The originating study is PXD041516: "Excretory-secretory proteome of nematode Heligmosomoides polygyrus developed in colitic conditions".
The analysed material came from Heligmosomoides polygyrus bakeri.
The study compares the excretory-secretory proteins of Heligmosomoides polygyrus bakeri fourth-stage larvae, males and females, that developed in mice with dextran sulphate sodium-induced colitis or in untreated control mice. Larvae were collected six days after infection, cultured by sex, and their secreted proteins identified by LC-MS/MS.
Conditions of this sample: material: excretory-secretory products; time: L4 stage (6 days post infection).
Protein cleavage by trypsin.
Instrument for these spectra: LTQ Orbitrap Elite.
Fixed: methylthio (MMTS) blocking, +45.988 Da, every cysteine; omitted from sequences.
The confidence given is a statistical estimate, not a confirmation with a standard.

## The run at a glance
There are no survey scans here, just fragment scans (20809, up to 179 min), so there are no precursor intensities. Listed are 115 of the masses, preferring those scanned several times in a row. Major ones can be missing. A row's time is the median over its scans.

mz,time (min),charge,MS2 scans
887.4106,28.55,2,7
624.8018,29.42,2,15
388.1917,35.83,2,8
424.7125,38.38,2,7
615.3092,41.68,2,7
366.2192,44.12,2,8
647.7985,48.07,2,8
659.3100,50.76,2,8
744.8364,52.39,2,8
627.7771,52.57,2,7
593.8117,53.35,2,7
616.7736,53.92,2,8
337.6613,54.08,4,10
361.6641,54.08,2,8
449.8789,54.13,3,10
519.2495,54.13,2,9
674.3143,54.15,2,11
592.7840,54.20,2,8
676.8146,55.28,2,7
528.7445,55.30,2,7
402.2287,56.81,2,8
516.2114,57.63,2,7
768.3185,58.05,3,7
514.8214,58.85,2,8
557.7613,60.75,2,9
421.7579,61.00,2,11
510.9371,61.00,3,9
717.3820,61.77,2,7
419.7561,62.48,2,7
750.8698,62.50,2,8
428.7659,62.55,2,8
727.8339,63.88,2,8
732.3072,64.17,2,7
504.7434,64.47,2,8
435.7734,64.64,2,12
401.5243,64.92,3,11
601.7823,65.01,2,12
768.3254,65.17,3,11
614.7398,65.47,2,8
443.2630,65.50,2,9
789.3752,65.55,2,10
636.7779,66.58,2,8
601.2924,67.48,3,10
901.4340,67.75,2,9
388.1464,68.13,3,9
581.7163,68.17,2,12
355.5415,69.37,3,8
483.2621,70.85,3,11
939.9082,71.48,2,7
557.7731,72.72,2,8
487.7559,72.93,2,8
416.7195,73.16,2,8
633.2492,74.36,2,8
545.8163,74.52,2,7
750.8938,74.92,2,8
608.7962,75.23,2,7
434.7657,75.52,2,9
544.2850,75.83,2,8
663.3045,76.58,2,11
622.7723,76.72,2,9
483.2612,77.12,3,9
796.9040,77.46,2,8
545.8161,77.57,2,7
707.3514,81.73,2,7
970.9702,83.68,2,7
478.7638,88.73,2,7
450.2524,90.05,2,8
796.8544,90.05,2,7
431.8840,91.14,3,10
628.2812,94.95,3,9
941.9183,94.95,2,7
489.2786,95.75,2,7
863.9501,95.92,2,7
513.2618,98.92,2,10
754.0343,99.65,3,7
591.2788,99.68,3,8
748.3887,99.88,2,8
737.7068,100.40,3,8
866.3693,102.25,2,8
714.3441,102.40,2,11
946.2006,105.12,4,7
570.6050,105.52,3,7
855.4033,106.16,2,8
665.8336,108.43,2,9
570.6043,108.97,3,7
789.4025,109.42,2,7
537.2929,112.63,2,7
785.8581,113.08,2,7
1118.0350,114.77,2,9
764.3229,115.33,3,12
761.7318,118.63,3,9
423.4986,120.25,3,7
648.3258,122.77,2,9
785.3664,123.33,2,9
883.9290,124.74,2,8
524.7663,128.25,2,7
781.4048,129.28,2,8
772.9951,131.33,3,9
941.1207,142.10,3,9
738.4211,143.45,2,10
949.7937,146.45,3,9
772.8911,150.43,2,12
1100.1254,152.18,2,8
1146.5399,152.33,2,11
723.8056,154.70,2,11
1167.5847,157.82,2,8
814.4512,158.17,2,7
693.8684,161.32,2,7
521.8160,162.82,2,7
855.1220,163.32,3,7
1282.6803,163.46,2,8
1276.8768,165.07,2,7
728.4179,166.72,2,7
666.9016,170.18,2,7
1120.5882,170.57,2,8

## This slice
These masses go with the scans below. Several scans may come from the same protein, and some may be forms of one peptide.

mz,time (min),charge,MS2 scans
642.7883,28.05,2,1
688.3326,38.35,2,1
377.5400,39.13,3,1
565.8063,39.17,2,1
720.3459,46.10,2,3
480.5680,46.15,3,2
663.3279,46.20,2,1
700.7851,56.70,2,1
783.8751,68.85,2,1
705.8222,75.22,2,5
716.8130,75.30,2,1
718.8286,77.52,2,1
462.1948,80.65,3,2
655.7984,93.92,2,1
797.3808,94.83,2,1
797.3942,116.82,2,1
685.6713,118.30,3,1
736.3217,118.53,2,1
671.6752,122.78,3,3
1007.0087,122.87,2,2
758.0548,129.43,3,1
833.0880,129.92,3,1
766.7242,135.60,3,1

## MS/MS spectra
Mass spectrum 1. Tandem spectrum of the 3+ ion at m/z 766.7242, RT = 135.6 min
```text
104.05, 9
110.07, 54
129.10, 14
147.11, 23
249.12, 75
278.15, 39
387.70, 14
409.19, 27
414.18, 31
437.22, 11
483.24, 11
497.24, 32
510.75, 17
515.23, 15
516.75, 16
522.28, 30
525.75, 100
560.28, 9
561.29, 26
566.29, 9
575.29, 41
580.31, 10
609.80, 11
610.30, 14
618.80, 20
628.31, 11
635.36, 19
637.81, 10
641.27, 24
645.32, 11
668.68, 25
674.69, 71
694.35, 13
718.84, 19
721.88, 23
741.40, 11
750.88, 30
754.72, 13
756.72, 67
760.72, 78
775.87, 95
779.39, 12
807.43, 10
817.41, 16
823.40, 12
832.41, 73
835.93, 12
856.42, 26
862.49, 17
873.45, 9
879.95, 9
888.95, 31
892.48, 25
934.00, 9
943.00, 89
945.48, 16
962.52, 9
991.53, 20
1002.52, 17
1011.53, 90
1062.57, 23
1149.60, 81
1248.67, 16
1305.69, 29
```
Assignments:
525.75 b9++
775.87 b14++
1011.53 y18++
943.00 y17++
1149.60 y10+
760.72 prec-H2O+++
249.12 a2+
832.41 b15++
674.69 y18+++
110.07 H immonium
575.29 b10++
278.15 y2+
497.24 b8++
888.95 b16++
414.18 b3+
522.28 y4+
1305.69 y12+
409.19 y3+
856.42 b7+
892.48 y16++
1062.57 y9+
721.88 y13++
147.11 y1+
991.53 y8+
618.80 b11++
718.84 b13++
635.36 y5+
862.49 y7+
1002.52 y18-H2O++
1248.67 y11+
945.48 b17++
516.75 b9-H2O++
515.23 b4+
610.30 b5-H2O+
835.93 y15++
779.39 y14++
823.40 b15-H2O++
628.31 b5+
741.40 b6+
645.32 b12-H2O++
609.80 b11-H2O++
879.95 b16-H2O++
934.00 y17-H2O++
104.05 M immonium
566.29 b10-H2O++
First choice: (+26)-SYHTLIDHGVSAENIILMMK
Reliability: 0.40

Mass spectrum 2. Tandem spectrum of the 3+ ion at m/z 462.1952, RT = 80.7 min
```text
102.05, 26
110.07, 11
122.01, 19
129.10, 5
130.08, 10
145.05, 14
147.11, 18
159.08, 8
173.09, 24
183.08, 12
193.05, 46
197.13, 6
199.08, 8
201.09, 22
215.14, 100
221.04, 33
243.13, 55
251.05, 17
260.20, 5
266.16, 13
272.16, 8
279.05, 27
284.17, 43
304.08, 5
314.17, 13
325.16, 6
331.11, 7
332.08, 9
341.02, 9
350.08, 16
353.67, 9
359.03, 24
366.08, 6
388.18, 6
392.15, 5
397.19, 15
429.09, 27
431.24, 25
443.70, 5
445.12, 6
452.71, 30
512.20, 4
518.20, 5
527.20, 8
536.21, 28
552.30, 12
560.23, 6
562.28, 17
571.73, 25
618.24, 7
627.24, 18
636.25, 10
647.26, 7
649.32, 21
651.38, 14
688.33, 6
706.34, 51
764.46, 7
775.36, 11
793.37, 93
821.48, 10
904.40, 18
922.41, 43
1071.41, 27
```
Assignments:
215.14 a2+
793.37 y7+
243.13 b2+
706.34 y6+
193.05 AC-CO internal
284.17 y2+
922.41 y8+
221.04 AC internal
452.71 y8-H2O++
536.21 y9++
1071.41 y9+
279.05 CE internal
102.05 E immonium
571.73 y10++
431.24 y3+
173.09 EA-CO internal
201.09 EA internal
649.32 y5+
147.11 y1+
904.40 y8-H2O+
627.24 y11-H2O++
562.28 y4+
251.05 CE-CO internal
350.08 EAC internal
397.19 y7++
314.17 b3+
266.16 y2-H2O+
110.07 H immonium
775.36 y7-H2O+
636.25 y11++
353.67 y6++
527.20 y9-H2O++
688.33 y6-H2O+
366.08 CES internal
129.10 y1-H2O+
First choice: LEACESGSMFHK
Reliability: 0.99

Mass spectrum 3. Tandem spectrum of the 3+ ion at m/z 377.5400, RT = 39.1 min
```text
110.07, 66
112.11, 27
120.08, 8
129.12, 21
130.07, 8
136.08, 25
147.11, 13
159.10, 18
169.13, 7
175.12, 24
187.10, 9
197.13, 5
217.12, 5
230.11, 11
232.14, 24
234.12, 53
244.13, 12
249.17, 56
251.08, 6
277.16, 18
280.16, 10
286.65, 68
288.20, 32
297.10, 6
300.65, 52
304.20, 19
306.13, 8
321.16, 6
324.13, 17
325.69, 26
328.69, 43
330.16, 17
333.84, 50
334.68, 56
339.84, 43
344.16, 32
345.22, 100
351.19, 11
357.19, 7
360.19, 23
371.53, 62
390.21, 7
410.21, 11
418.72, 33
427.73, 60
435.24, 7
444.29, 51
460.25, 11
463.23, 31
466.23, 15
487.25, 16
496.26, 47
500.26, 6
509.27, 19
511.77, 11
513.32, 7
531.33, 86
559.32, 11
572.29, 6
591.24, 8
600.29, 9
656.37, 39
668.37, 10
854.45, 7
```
Assignments:
345.22 y3+
531.33 y5+
110.07 H immonium
371.53 prec-H2O+++
427.73 y8++
300.65 b5++
444.29 y4+
496.26 y9++
418.72 y8-H2O++
344.16 b6++
463.23 b4+
325.69 y6-H2O++
232.14 y2+
175.12 y1+
277.16 b2+
487.25 y9-H2O++
600.29 b5+
854.45 y8+
435.24 a4+
390.21 y7-H2O++
513.32 y5-H2O+
572.29 a5+
First choice: (+26)-IHGEHSVIGR
Reliability: 0.80

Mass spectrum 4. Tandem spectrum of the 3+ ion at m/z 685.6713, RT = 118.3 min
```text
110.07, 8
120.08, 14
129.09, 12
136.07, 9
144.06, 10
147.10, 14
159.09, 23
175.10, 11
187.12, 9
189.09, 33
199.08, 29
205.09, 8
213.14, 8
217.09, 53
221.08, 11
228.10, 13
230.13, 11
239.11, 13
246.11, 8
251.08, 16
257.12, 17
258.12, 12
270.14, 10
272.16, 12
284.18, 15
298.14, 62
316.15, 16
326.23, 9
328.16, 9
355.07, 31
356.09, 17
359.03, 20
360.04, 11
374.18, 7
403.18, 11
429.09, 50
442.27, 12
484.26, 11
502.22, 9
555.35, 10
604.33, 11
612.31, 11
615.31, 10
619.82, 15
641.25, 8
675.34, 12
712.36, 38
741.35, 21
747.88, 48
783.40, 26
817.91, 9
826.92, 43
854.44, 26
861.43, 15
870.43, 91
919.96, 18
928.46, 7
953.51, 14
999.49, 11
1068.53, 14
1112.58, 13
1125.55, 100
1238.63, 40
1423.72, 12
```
Assignments:
1125.55 y10+
870.43 y17++
298.14 b3-H2O+
217.09 b2+
747.88 y14++
826.92 y16++
1238.63 y11+
712.36 y13++
189.09 a2+
783.40 y15++
854.44 y7+
741.35 y6+
919.96 y18++
257.12 AGQ internal
316.15 b3+
619.82 y11++
861.43 y17-H2O++
953.51 y8+
1068.53 y9+
1423.72 y13+
675.34 y12-NH3++
612.31 y5+
403.18 b4+
817.91 y16-H2O++
328.16 AAGQ internal
110.07 H immonium
246.11 SSA internal
First choice: DTVSSAAGQIGDVLEQAEHK
Reliability: 0.99

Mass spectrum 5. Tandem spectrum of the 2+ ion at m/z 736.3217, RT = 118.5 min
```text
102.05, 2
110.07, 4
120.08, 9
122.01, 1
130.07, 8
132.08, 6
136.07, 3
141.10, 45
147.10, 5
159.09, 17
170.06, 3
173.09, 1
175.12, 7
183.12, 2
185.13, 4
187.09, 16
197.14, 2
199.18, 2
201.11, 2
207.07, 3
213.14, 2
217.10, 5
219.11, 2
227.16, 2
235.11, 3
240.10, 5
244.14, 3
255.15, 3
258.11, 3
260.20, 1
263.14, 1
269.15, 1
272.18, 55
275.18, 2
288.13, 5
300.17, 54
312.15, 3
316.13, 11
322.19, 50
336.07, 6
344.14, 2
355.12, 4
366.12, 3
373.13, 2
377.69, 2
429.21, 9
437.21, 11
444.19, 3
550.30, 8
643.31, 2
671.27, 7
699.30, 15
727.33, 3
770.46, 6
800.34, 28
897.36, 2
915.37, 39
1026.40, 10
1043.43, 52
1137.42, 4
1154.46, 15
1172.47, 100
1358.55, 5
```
Assignments:
1172.47 y9+
272.18 a2+
300.17 b2+
1043.43 y8+
322.19 y2+
915.37 y7+
800.34 y6+
159.09 W immonium
1154.46 y9-H2O+
699.30 y5+
437.21 y3+
316.13 WE internal
1026.40 y8-NH3+
429.21 b3+
120.08 F immonium
550.30 y4+
175.12 y1+
671.27 y10-NH3++
1358.55 y10+
288.13 WE-CO internal
240.10 EQ-H2O internal
355.12 EQD-H2O internal
444.19 WEQ internal
258.11 EQ internal
102.05 E immonium
897.36 y7-H2O+
373.13 EQD internal
First choice: LWEQDTCIDFR
Reliability: 0.99

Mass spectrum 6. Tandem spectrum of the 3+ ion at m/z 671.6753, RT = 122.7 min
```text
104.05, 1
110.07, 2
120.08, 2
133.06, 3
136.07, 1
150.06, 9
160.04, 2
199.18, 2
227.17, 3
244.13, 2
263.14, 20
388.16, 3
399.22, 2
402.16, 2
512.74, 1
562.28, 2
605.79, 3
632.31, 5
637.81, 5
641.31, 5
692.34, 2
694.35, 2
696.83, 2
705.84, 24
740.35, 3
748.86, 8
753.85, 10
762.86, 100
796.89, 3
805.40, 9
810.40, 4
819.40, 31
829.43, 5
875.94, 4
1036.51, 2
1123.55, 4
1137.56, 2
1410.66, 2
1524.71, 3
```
Assignments:
762.86 b14++
819.40 b15++
705.84 b13++
263.14 y2+
753.85 b14-H2O++
150.06 y1+
641.31 b12++
632.31 b12-H2O++
1123.55 b10+
810.40 b15-H2O++
875.94 b16++
388.16 b3+
227.17 LI internal
1524.71 b14+
605.79 b11++
402.16 SAEN internal
562.28 b10++
110.07 H immonium
696.83 b13-H2O++
1410.66 b13+
512.74 b9++
104.05 M immonium
136.07 Y immonium
First choice: SYHTLIDHGVSAENIILM
Reliability: 0.99

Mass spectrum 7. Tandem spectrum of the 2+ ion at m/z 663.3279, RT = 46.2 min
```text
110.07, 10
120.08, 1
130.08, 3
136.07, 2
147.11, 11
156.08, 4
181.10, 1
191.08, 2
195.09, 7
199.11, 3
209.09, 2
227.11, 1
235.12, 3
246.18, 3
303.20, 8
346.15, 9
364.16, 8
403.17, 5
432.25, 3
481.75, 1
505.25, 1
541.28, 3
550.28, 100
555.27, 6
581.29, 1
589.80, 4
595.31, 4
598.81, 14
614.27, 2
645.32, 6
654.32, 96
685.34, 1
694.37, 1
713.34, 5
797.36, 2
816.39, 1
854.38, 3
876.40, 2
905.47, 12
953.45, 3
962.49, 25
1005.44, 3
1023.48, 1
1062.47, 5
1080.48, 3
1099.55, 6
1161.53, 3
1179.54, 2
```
Assignments:
550.28 y10++
654.32 prec-H2O++
962.49 y9+
598.81 y11++
905.47 y8+
147.11 y1+
110.07 H immonium
346.15 b3-H2O+
303.20 y3+
364.16 b3+
195.09 HG internal
1099.55 y10+
1062.47 b10-H2O+
713.34 b7-H2O+
403.17 b4-H2O+
589.80 y11-H2O++
595.31 y5+
130.08 y1-NH3+
246.18 y2+
432.25 y4+
199.11 a2+
541.28 y10-H2O++
235.12 PH internal
1161.53 b11-H2O+
1005.44 b9-H2O+
1080.48 b10+
876.40 b8-H2O+
1179.54 b11+
136.07 Y immonium
209.09 b2-H2O+
614.27 b6-H2O+
694.37 y6+
481.75 y9++
First choice: EPHGPNVYEGVK
Reliability: 0.99

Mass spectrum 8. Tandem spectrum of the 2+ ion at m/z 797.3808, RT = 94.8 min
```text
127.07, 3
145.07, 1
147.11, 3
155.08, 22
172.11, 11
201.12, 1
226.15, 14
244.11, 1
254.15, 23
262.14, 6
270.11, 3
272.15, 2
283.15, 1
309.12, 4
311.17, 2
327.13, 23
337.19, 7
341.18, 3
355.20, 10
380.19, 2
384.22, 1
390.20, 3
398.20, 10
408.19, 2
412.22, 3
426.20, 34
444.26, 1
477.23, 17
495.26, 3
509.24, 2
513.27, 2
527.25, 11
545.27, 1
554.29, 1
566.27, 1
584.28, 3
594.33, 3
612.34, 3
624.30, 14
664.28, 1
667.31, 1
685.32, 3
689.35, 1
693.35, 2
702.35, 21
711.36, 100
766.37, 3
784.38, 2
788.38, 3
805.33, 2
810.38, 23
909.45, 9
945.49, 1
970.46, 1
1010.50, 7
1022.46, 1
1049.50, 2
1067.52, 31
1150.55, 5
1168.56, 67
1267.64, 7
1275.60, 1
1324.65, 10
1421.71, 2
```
Assignments:
711.36 y13++
1168.56 y10+
426.20 b5+
1067.52 y9+
254.15 PGV internal
810.38 y6+
155.08 PG internal
702.35 y13-H2O++
477.23 y4+
624.30 y5+
527.25 b6+
398.20 a5+
1324.65 y12+
355.20 PGVT internal
909.45 y7+
1010.50 y8+
1267.64 y11+
262.14 y2+
1150.55 y10-H2O+
309.12 b4-H2O+
270.11 b3+
390.20 y3+
788.38 prec-H2O++
147.11 y1+
685.32 b8+
766.37 b9-H2O+
412.22 PGVTG internal
784.38 b9+
513.27 PGVTGT internal
509.24 b6-H2O+
1049.50 y9-H2O+
1421.71 y13+
408.19 b5-H2O+
201.12 VT internal
970.46 b10+
667.31 b8-H2O+
First choice: GDPGVTGTVWFSQDK
Reliability: 0.99

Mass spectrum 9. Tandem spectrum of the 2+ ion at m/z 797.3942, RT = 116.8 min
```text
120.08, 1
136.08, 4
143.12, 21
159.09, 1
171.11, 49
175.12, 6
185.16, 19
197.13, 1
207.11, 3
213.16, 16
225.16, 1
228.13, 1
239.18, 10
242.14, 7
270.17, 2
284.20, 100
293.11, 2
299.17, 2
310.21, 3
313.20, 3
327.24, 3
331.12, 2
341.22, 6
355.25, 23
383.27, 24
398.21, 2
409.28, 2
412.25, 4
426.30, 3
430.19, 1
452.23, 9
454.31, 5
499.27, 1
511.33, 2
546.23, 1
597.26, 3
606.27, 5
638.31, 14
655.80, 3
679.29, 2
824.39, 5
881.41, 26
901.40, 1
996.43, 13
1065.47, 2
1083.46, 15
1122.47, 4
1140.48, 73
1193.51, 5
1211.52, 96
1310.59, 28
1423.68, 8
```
Assignments:
284.20 b3+
1211.52 y10+
1140.48 y9+
171.11 b2+
1310.59 y11+
881.41 y6+
383.27 b4+
143.12 a2+
185.16 VL-CO internal
213.16 VL internal
1083.46 y8+
638.31 y4+
996.43 y7+
452.23 y3+
1423.68 y12+
341.22 LVAG internal
175.12 y1+
1193.51 y10-H2O+
824.39 y5+
454.31 b5+
606.27 y10++
136.08 Y immonium
1122.47 y9-H2O+
655.80 y11++
426.30 a5+
597.26 y10-H2O++
331.12 AGSD internal
511.33 b6+
159.09 W immonium
228.13 VAG internal
First choice: AVLVAGSDGWWNYR
Reliability: 0.99

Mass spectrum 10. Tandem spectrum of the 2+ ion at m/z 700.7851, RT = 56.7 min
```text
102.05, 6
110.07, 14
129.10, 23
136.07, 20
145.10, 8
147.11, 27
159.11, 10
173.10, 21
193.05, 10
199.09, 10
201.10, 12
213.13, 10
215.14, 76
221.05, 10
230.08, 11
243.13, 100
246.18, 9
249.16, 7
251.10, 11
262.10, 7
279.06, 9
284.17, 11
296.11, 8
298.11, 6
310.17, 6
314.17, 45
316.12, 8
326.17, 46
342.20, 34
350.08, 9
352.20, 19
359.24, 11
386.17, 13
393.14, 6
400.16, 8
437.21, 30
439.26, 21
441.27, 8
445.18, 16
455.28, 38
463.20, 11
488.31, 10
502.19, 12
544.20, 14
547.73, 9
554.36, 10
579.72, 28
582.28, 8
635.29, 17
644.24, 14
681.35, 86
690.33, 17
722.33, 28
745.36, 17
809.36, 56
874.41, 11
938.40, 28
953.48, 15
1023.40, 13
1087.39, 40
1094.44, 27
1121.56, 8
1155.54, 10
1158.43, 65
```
Compared with scan 2, the neutral mass is about 15.99 Da heavier. The peaks in common include scan 2's b2+, b3+ and y2+. Moved by the same mass, divided by the ion's charge: that scan's y6+ to 722.33, y7+ to 809.36, y8+ to 938.40, y9+ to 1087.39, y9++ to 544.20.
Assignments:
243.13 b2+
215.14 a2+
1158.43 y10+
809.36 y7+
314.17 b3+
1087.39 y9+
579.72 y10++
938.40 y8+
722.33 y6+
1094.44 y10-CH4SO+
129.10 y1-H2O+
745.36 y7-CH4SO+
644.24 y11++
110.07 H immonium
544.20 y9++
1023.40 y9-CH4SO+
284.17 y2+
874.41 y8-CH4SO+
547.73 y10-CH4SO++
350.08 EAC internal
102.05 E immonium
First choice: LEACESGSM(ox)FHK
Reliability: 0.99

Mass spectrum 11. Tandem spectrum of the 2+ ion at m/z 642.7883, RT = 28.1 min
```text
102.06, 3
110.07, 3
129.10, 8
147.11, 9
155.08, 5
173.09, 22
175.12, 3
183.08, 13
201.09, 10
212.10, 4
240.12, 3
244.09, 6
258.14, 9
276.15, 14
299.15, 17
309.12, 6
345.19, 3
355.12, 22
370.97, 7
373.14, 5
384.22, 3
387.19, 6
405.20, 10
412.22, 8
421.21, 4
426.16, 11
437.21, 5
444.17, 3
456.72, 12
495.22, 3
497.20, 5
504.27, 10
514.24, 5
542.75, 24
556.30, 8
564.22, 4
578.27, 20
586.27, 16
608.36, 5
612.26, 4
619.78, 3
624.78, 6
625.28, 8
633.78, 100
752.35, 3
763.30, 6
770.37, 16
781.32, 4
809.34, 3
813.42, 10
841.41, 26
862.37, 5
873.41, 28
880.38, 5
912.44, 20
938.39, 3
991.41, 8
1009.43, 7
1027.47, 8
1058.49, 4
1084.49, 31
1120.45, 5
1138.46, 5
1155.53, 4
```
Assignments:
633.78 prec-H2O++
1084.49 y10+
841.41 y7+
542.75 y10++
355.12 b4-H2O+
578.27 y11++
912.44 y8+
770.37 y6+
276.15 y2+
183.08 b2-H2O+
456.72 y8++
426.16 b5-H2O+
201.09 b2+
405.20 y3+
504.27 y4+
147.11 y1+
1027.47 y9+
991.41 b10-H2O+
1009.43 b10+
387.19 y3-H2O+
244.09 AGD internal
763.30 b8-H2O+
880.38 b9+
514.24 y9++
1120.45 b11-H2O+
497.20 b6-H2O+
373.14 b4+
862.37 b9-H2O+
1138.46 b11+
1155.53 y11+
781.32 b8+
421.21 y7++
444.17 b5+
752.35 y6-H2O+
495.22 EHVE internal
110.07 H immonium
First choice: EAGDAAEHVEEK
Reliability: 0.99

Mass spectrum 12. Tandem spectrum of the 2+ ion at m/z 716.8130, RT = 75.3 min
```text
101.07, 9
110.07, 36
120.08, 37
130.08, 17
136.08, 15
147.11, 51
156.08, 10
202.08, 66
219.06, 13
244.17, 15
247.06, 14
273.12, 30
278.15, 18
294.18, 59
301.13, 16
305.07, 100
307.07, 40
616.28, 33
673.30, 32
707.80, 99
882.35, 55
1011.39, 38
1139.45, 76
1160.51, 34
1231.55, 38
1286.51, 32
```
Assignments:
707.80 prec-H2O++
1139.45 b10+
202.08 b2+
294.18 y2+
882.35 b8+
147.11 y1+
1011.39 b9+
1231.55 y10+
120.08 F immonium
1160.51 y9+
616.28 y10++
673.30 y11++
1286.51 b11+
273.12 b3+
101.07 Q immonium
First choice: SNAEETLDEQFK and a sodium ion in place of a proton (+21.982 Da), position not fixed by the fragments
Reliability: 0.90

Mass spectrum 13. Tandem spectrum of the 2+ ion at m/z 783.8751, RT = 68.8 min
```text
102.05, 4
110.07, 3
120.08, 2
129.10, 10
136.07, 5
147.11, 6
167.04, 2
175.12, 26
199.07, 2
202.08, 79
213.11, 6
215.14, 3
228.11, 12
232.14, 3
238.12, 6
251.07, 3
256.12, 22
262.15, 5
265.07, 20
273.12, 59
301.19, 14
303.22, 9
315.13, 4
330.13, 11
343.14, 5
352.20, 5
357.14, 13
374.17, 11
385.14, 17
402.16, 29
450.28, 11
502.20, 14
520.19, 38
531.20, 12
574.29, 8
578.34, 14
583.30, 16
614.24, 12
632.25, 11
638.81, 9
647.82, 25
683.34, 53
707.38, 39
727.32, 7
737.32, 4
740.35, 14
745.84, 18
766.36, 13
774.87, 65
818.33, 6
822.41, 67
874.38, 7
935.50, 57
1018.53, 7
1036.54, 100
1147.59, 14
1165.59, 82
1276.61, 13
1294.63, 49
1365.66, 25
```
Relative to scan 12, the neutral mass is about 134.12 Da heavier. Shared peaks include that scan's b2+ and b3+. Shifted by that mass, divided by the ion's charge: scan 12's y9+ to 1294.63 (y10+ here), y10+ to 1365.66 (y11+ here), y10++ to 683.34 (y11++ here), y11++ to 740.35 (y12++ here).
Assignments:
1036.54 y8+
1165.59 y9+
202.08 b2+
822.41 y6+
774.87 prec-H2O++
273.12 b3+
935.50 y7+
683.34 y11++
1294.63 y10+
707.38 y5+
402.16 b4+
175.12 y1+
1365.66 y11+
647.82 y10++
385.14 b4-NH3+
583.30 y9++
578.34 y4+
740.35 y12++
1276.61 y10-H2O+
531.20 b5+
614.24 b6-H2O+
450.28 y3+
632.25 b6+
374.17 a4+
638.81 y10-H2O++
303.22 y2+
574.29 y9-H2O++
1018.53 y8-H2O+
727.32 b7-H2O+
315.13 NAE internal
102.05 E immonium
215.14 TL internal
120.08 F immonium
First choice: SNAEETLDEQFKR
Reliability: 0.99

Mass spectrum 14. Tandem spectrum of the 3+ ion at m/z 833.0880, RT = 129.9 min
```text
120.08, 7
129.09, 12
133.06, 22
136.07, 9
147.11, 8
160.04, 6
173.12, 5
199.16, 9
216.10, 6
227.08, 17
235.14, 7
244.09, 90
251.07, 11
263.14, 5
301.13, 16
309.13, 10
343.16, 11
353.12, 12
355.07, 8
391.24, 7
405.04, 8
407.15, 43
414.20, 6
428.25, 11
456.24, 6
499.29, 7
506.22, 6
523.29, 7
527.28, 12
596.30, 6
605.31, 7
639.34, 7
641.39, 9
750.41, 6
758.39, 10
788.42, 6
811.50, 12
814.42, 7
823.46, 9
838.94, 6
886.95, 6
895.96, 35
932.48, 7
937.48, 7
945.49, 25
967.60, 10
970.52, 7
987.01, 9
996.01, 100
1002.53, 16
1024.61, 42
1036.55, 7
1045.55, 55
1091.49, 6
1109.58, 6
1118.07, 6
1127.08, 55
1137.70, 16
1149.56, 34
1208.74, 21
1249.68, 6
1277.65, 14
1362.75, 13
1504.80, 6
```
Assignments:
996.01 y17++
244.09 b2+
1045.55 y18++
1127.08 y19++
407.15 b3+
895.96 y15++
1149.56 y9+
945.49 y16++
1277.65 y10+
136.07 Y immonium
987.01 y17-H2O++
147.11 y1+
937.48 y7+
523.29 y4+
1036.55 y18-H2O++
235.14 YV-CO internal
120.08 F immonium
639.34 y10++
1504.80 y12+
838.94 y14++
216.10 a2+
1118.07 y19-H2O++
506.22 b4+
788.42 y13++
886.95 y15-H2O++
263.14 YV internal
First choice: DQYVTVNTANIKPDWLDQFTK selected as M+1
Reliability: 0.99

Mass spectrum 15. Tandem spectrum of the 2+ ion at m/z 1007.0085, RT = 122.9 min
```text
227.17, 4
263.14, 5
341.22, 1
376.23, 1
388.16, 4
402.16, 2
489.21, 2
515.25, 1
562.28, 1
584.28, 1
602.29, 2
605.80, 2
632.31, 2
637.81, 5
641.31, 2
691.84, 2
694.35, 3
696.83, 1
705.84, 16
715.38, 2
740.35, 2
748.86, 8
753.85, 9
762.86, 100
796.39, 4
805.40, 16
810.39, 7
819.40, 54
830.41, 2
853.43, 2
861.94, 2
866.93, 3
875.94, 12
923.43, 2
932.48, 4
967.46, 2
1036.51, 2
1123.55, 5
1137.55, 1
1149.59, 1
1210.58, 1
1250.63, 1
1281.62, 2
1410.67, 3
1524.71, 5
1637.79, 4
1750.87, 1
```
Same neutral mass as scan 6, at another charge and at about the same time. The peaks in common include scan 6's b12++, b13+, b13++, b14+, b14++, b15++, b16++ and y2+.
Assignments:
762.86 b14++
819.40 b15++
705.84 b13++
875.94 b16++
753.85 b14-H2O++
810.39 b15-H2O++
1123.55 b10+
263.14 y2+
1524.71 b14+
388.16 b3+
932.48 b17++
227.17 LI internal
1637.79 b15+
866.93 b16-H2O++
1410.67 b13+
632.31 b12-H2O++
641.31 b12++
489.21 b4+
602.29 b5+
402.16 SAEN internal
715.38 b6+
1281.62 b12+
830.41 b7+
967.46 b8+
605.80 b11++
1210.58 b11+
1750.87 b16+
562.28 b10++
584.28 b5-H2O+
696.83 b13-H2O++
376.23 y3+
341.22 NII internal
First choice: SYHTLIDHGVSAENIILM
Reliability: 0.99

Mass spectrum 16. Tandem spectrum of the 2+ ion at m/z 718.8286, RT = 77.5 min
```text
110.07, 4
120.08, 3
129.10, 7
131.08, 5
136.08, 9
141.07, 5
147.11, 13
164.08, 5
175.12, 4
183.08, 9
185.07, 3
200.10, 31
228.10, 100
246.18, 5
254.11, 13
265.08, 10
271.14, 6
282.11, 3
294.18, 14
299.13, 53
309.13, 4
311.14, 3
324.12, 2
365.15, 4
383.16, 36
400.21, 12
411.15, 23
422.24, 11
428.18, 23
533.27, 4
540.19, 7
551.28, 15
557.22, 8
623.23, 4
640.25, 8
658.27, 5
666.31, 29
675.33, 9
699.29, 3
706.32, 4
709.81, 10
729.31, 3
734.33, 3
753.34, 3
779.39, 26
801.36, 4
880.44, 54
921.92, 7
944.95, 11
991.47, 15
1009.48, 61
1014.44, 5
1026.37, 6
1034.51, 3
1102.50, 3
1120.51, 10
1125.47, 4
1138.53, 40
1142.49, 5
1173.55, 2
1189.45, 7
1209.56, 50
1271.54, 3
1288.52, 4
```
Assignments:
228.10 b2+
1009.48 y8+
880.44 y7+
299.13 b3+
1209.56 y10+
1138.53 y9+
200.10 a2+
666.31 y5+
779.39 y6+
428.18 b4+
411.15 b4-NH3+
991.47 y8-H2O+
551.28 y4+
147.11 y1+
422.24 y3+
1120.51 y9-H2O+
557.22 b5+
640.25 b6-H2O+
540.19 b5-NH3+
271.14 a3+
658.27 b6+
1125.47 b10-H2O+
533.27 y4-H2O+
120.08 F immonium
282.11 b3-NH3+
753.34 b7-H2O+
First choice: (+26)-SNAEETLDEQFK
Reliability: 0.70

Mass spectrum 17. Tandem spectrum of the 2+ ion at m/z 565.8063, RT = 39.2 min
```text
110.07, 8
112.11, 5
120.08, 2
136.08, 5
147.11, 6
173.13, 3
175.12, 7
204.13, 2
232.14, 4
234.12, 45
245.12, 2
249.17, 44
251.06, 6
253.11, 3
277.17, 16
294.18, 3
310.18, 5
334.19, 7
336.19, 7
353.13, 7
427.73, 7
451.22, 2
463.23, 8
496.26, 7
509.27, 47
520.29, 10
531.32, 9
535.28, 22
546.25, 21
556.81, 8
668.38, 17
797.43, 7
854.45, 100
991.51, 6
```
Assignments:
854.45 y8+
249.17 a2+
668.38 y6+
277.17 b2+
531.32 y5+
463.23 b4+
110.07 H immonium
496.26 y9++
334.19 b3+
175.12 y1+
797.43 y7+
427.73 y8++
991.51 y9+
112.11 a1+
232.14 y2+
First choice: (+26)-IHGEHSVIGR
Reliability: 0.85

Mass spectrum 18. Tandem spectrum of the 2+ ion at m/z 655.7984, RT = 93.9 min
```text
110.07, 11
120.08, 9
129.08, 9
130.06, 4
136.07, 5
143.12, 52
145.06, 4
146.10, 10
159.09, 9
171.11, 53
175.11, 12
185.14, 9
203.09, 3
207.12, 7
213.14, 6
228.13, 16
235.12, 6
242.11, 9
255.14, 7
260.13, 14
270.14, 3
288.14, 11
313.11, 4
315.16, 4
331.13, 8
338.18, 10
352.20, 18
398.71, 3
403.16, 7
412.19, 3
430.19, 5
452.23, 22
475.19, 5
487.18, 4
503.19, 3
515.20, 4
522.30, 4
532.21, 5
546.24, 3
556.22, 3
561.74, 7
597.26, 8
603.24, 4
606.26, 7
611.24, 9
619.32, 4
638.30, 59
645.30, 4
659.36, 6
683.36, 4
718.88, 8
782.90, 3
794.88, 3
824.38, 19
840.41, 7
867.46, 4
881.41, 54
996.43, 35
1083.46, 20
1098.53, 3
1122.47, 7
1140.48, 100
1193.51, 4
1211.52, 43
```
Compared with scan 9, the neutral mass is about 283.19 Da lighter. The peaks in common include that scan's y4+, y5+, y6+, y7+, y8+, y9+, y10+ and y10++. Shifted by that mass: scan 9's b5+ to 171.11 (b2+ here), b6+ to 228.13 (b3+ here).
Assignments:
1140.48 y9+
638.30 y4+
881.41 y6+
171.11 b2+
143.12 a2+
1211.52 y10+
996.43 y7+
452.23 y3+
1083.46 y8+
824.38 y5+
228.13 b3+
338.18 y2+
159.09 W immonium
597.26 y10-H2O++
606.26 y10++
561.74 y9-H2O++
1122.47 y9-H2O+
430.19 b5+
136.07 Y immonium
315.16 b4+
1193.51 y10-H2O+
412.19 b5-H2O+
First choice: VAGSDGWWNYR
Reliability: 0.99

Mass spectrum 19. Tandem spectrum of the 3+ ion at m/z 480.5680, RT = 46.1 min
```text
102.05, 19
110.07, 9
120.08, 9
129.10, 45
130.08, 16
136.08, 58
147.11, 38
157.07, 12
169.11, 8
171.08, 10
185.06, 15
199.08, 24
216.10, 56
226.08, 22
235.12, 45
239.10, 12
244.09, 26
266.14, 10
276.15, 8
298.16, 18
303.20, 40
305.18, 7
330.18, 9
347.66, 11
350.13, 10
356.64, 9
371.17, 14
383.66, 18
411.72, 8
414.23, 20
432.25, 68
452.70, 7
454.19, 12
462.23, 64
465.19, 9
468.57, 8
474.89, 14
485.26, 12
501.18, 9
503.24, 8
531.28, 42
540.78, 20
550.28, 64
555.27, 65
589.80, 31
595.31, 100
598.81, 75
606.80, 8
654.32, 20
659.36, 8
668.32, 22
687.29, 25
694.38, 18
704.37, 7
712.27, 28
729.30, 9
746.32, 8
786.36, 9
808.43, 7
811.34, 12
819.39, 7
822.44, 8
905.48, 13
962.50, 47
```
Against scan 7, this peptide measures about 114.04 Da heavier. The peaks in common include that scan's y3+, y4+, y5+, y6+, y8+, y9+, y10++ and y11++.
Assignments:
595.31 y5+
598.81 y11++
432.25 y4+
550.28 y10++
136.08 Y immonium
216.10 a2+
962.50 y9+
235.12 PH internal
303.20 y3+
147.11 y1+
589.80 y11-H2O++
244.09 b2+
226.08 b2-H2O+
414.23 y4-H2O+
654.32 y12-H2O++
102.05 E immonium
694.38 y6+
298.16 y5++
474.89 prec-NH3+++
905.48 y8+
350.13 YEG internal
110.07 H immonium
729.30 b7-NH3+
503.24 PHGPN internal
746.32 b7+
808.43 y7+
First choice: NEPHGPNVYEGVK
Reliability: 0.99

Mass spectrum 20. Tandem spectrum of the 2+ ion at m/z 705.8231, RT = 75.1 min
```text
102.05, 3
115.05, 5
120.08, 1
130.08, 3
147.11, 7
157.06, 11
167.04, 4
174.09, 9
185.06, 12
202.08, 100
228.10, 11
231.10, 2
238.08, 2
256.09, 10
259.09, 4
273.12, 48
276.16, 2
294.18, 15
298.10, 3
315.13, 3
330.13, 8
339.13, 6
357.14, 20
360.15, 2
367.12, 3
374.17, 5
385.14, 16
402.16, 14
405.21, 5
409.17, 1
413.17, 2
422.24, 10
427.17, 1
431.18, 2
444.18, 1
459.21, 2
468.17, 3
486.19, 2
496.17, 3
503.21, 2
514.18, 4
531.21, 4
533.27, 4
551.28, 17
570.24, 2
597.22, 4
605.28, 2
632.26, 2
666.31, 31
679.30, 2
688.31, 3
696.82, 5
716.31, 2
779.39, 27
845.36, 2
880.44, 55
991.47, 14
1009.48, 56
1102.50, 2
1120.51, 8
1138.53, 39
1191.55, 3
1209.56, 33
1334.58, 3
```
Relative to scan 12, the neutral mass is about 21.98 Da lighter. The peaks in common include scan 12's b2+, b3+ and y1+. Moved by the same mass, divided by the ion's charge: scan 12's y9+ to 1138.53, y10+ to 1209.56, y10++ to 605.28.
Assignments:
202.08 b2+
1009.48 y8+
880.44 y7+
273.12 b3+
1138.53 y9+
1209.56 y10+
666.31 y5+
779.39 y6+
551.28 y4+
385.14 b4-NH3+
991.47 y8-H2O+
402.16 b4+
185.06 b2-NH3+
256.09 b3-NH3+
422.24 y3+
174.09 a2+
1120.51 y9-H2O+
147.11 y1+
374.17 a4+
696.82 prec-H2O++
405.21 y3-NH3+
531.21 b5+
514.18 b5-NH3+
533.27 y4-H2O+
259.09 EE internal
1191.55 y10-H2O+
315.13 NAE internal
102.05 E immonium
632.26 b6+
431.18 AEET internal
459.21 ETLD internal
503.21 a5+
231.10 ET internal
605.28 y10++
120.08 F immonium
444.18 NAEE internal
First choice: SNAEETLDEQFK
Reliability: 0.99

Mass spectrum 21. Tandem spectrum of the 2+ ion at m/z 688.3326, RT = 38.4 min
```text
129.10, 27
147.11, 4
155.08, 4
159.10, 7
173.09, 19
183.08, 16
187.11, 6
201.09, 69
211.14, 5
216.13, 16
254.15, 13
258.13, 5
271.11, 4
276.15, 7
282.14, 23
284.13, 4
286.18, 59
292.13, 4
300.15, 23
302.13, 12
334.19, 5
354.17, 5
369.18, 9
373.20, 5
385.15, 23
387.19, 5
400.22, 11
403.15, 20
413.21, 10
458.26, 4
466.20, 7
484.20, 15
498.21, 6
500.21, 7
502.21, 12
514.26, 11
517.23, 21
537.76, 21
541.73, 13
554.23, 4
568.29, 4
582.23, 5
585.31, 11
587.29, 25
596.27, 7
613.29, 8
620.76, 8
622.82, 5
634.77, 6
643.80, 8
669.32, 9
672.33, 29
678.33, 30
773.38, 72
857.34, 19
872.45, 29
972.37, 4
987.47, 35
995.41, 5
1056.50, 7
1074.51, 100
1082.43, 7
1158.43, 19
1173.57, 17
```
Assignments:
1074.51 y10+
773.38 y7+
201.09 b2+
987.47 y9+
678.33 prec-H2O++
872.45 y8+
672.33 y6+
129.10 y1-H2O+
587.29 y11++
300.15 b3+
282.14 b3-H2O+
537.76 y10++
173.09 a2+
1173.57 y11+
484.20 b5-H2O+
502.21 b5+
302.13 VSD internal
514.26 y4+
585.31 y5+
413.21 y3+
369.18 b4-H2O+
1056.50 y10-H2O+
187.11 VS internal
622.82 y12++
284.13 VSD-H2O internal
147.11 y1+
First choice: EAVSDVTSATHEK selected as M+2
Reliability: 0.99

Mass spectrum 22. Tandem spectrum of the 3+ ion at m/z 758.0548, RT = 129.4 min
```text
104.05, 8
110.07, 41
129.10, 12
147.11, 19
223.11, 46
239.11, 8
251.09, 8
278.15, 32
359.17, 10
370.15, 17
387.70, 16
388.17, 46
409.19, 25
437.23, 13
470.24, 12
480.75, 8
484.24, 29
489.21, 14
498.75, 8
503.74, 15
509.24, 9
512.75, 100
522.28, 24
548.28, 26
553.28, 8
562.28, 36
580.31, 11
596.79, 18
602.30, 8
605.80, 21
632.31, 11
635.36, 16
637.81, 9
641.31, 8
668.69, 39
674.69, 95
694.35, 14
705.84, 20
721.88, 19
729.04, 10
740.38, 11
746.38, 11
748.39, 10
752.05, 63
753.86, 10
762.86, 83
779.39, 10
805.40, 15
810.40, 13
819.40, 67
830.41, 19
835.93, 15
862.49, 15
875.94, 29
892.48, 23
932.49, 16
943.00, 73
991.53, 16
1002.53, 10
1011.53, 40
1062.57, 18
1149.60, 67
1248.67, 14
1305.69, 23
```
Relative to scan 6, this peptide measures about 259.14 Da heavier. Recurring here: that scan's b9++, b10++, b11++, b12++, b13++, b14++, b15++ and b16++. Shifted by that mass: that scan's y1+ to 409.19 (y3+ here), y2+ to 522.28 (y4+ here).
Assignments:
512.75 b9++
674.69 y18+++
762.86 b14++
943.00 y17++
819.40 b15++
1149.60 y10+
752.05 prec-H2O+++
388.17 b3+
223.11 a2+
110.07 H immonium
1011.53 y18++
562.28 b10++
278.15 y2+
484.24 b8++
875.94 b16++
409.19 y3+
522.28 y4+
892.48 y16++
1305.69 y12+
605.80 b11++
705.84 b13++
147.11 y1+
721.88 y13++
830.41 b7+
1062.57 y9+
596.79 b11-H2O++
370.15 b3-H2O+
635.36 y5+
991.53 y8+
932.49 b17++
503.74 b9-H2O++
835.93 y15++
862.49 y7+
489.21 b4+
1248.67 y11+
810.40 b15-H2O++
129.10 y1-H2O+
632.31 b12-H2O++
753.86 b14-H2O++
729.04 y19+++
1002.53 y18-H2O++
779.39 y14++
104.05 M immonium
553.28 b10-H2O++
641.31 b12++
602.30 b5+
239.11 HT internal
First choice: SYHTLIDHGVSAENIILMMK
Reliability: 0.99

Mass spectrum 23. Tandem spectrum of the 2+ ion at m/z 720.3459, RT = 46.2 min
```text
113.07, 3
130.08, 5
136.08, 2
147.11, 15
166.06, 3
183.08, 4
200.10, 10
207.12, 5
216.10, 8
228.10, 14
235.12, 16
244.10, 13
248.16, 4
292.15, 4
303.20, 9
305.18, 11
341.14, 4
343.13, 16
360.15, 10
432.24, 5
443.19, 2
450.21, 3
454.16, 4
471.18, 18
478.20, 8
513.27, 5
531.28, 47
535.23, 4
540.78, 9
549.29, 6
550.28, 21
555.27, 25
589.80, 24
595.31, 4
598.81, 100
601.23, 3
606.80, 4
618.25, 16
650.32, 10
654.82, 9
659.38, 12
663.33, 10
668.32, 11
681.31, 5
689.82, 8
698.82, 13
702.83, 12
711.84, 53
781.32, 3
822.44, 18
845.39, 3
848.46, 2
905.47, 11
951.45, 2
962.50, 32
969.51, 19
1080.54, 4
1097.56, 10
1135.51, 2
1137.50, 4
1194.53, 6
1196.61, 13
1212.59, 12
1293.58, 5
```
Same neutral mass as scan 19, at another charge and at about the same time. The peaks in common include that scan's y1+, y3+, y4+, y5+, y8+, y9+, y10++ and y11++.
Assignments:
598.81 y11++
711.84 prec-NH3++
962.50 y9+
589.80 y11-H2O++
550.28 y10++
235.12 PH internal
147.11 y1+
244.10 b2+
1196.61 y11+
905.47 y8+
663.33 y12++
654.82 y12-NH3++
303.20 y3+
216.10 a2+
478.20 b4+
1194.53 b11+
207.12 PH-CO internal
1293.58 b12+
130.08 y1-NH3+
432.24 y4+
341.14 b3+
535.23 b5+
595.31 y5+
1137.50 b10+
450.21 a4+
845.39 b8+
136.08 Y immonium
First choice: NEPHGPNVYEGVK
Reliability: 0.99

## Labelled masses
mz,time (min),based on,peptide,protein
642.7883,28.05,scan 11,EAGDAAEHVEEK,Late embryogenesis abundant protein (A0A3P8D4H1)
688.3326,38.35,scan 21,EAVSDVTSATHEK selected as M+2,Late embryogenesis abundant protein (A0A3P8D4H1)
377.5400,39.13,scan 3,(+26)-IHGEHSVIGR (uncertain),"Superoxide dismutase [Cu-Zn] (A0A183F2J9), if the peptide is right"
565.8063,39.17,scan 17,(+26)-IHGEHSVIGR,Superoxide dismutase [Cu-Zn] (A0A183F2J9)
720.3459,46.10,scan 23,NEPHGPNVYEGVK,legumain (A0A8L8JU57)
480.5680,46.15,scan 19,NEPHGPNVYEGVK,legumain (A0A8L8JU57)
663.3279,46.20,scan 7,EPHGPNVYEGVK,legumain (A0A8L8JU57)
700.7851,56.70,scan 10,LEACESGSM(ox)FHK,legumain (A0A8L8JU57)
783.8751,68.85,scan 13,SNAEETLDEQFKR,legumain (A0A8L8JU57)
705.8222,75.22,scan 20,SNAEETLDEQFK,legumain (A0A8L8JU57)
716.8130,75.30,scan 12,"SNAEETLDEQFK, carrying a sodium ion in place of a proton (+21.982 Da) at an undetermined site",legumain (A0A8L8JU57)
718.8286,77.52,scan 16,(+26)-SNAEETLDEQFK (uncertain),"legumain (A0A8L8JU57), if the peptide is right"
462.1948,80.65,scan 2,LEACESGSMFHK,legumain (A0A8L8JU57)
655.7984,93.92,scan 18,VAGSDGWWNYR,legumain (A0A8L8JU57)
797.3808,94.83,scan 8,GDPGVTGTVWFSQDK,Superoxide dismutase [Cu-Zn] (A0A183F2J9)
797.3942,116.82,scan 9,AVLVAGSDGWWNYR,legumain (A0A8L8JU57)
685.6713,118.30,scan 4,DTVSSAAGQIGDVLEQAEHK,Late embryogenesis abundant protein (A0A3P8D4H1)
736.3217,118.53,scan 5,LWEQDTCIDFR,Zinc metalloproteinase (A0A3P7XXH6)
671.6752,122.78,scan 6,SYHTLIDHGVSAENIILM,legumain (A0A8L8JU57)
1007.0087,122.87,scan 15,SYHTLIDHGVSAENIILM,legumain (A0A8L8JU57)
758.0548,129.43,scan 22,SYHTLIDHGVSAENIILMMK,legumain (A0A8L8JU57)
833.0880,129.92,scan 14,DQYVTVNTANIKPDWLDQFTK selected as M+1,Zinc metalloproteinase (A0A3P7XXH6)
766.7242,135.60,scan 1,(+26)-SYHTLIDHGVSAENIILMMK (only a guess),"legumain (A0A8L8JU57), if the peptide is right"

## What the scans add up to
- Scans 2, 6, 7, 9, 10, 12, 13, 15, 18, 19, 20, 22 and 23: 9 peptides of legumain (A0A8L8JU57). These scans cover residues 11-24, 61-80, 97-109, 188-199 and 249-261 of its 398 residues. Scans 1 and 16 may belong here too.
- Scans 4, 11 and 21: 3 peptides of Late embryogenesis abundant protein (HPBE_LOCUS12191, A0A3P8D4H1). These scans cover residues 9-28, 130-141 and 294-306 of its 1120 residues.
- Scans 5 and 14: 2 peptides of Zinc metalloproteinase (HPBE_LOCUS6836, A0A3P7XXH6). These scans cover residues 190-200 and 262-282 of its 530 residues.
- Scans 8 and 17: 2 peptides of Superoxide dismutase [Cu-Zn] (HPBE_LOCUS362, A0A183F2J9). These scans cover residues 11-25 and 107-116 of its 160 residues. Scan 3 may belong here too.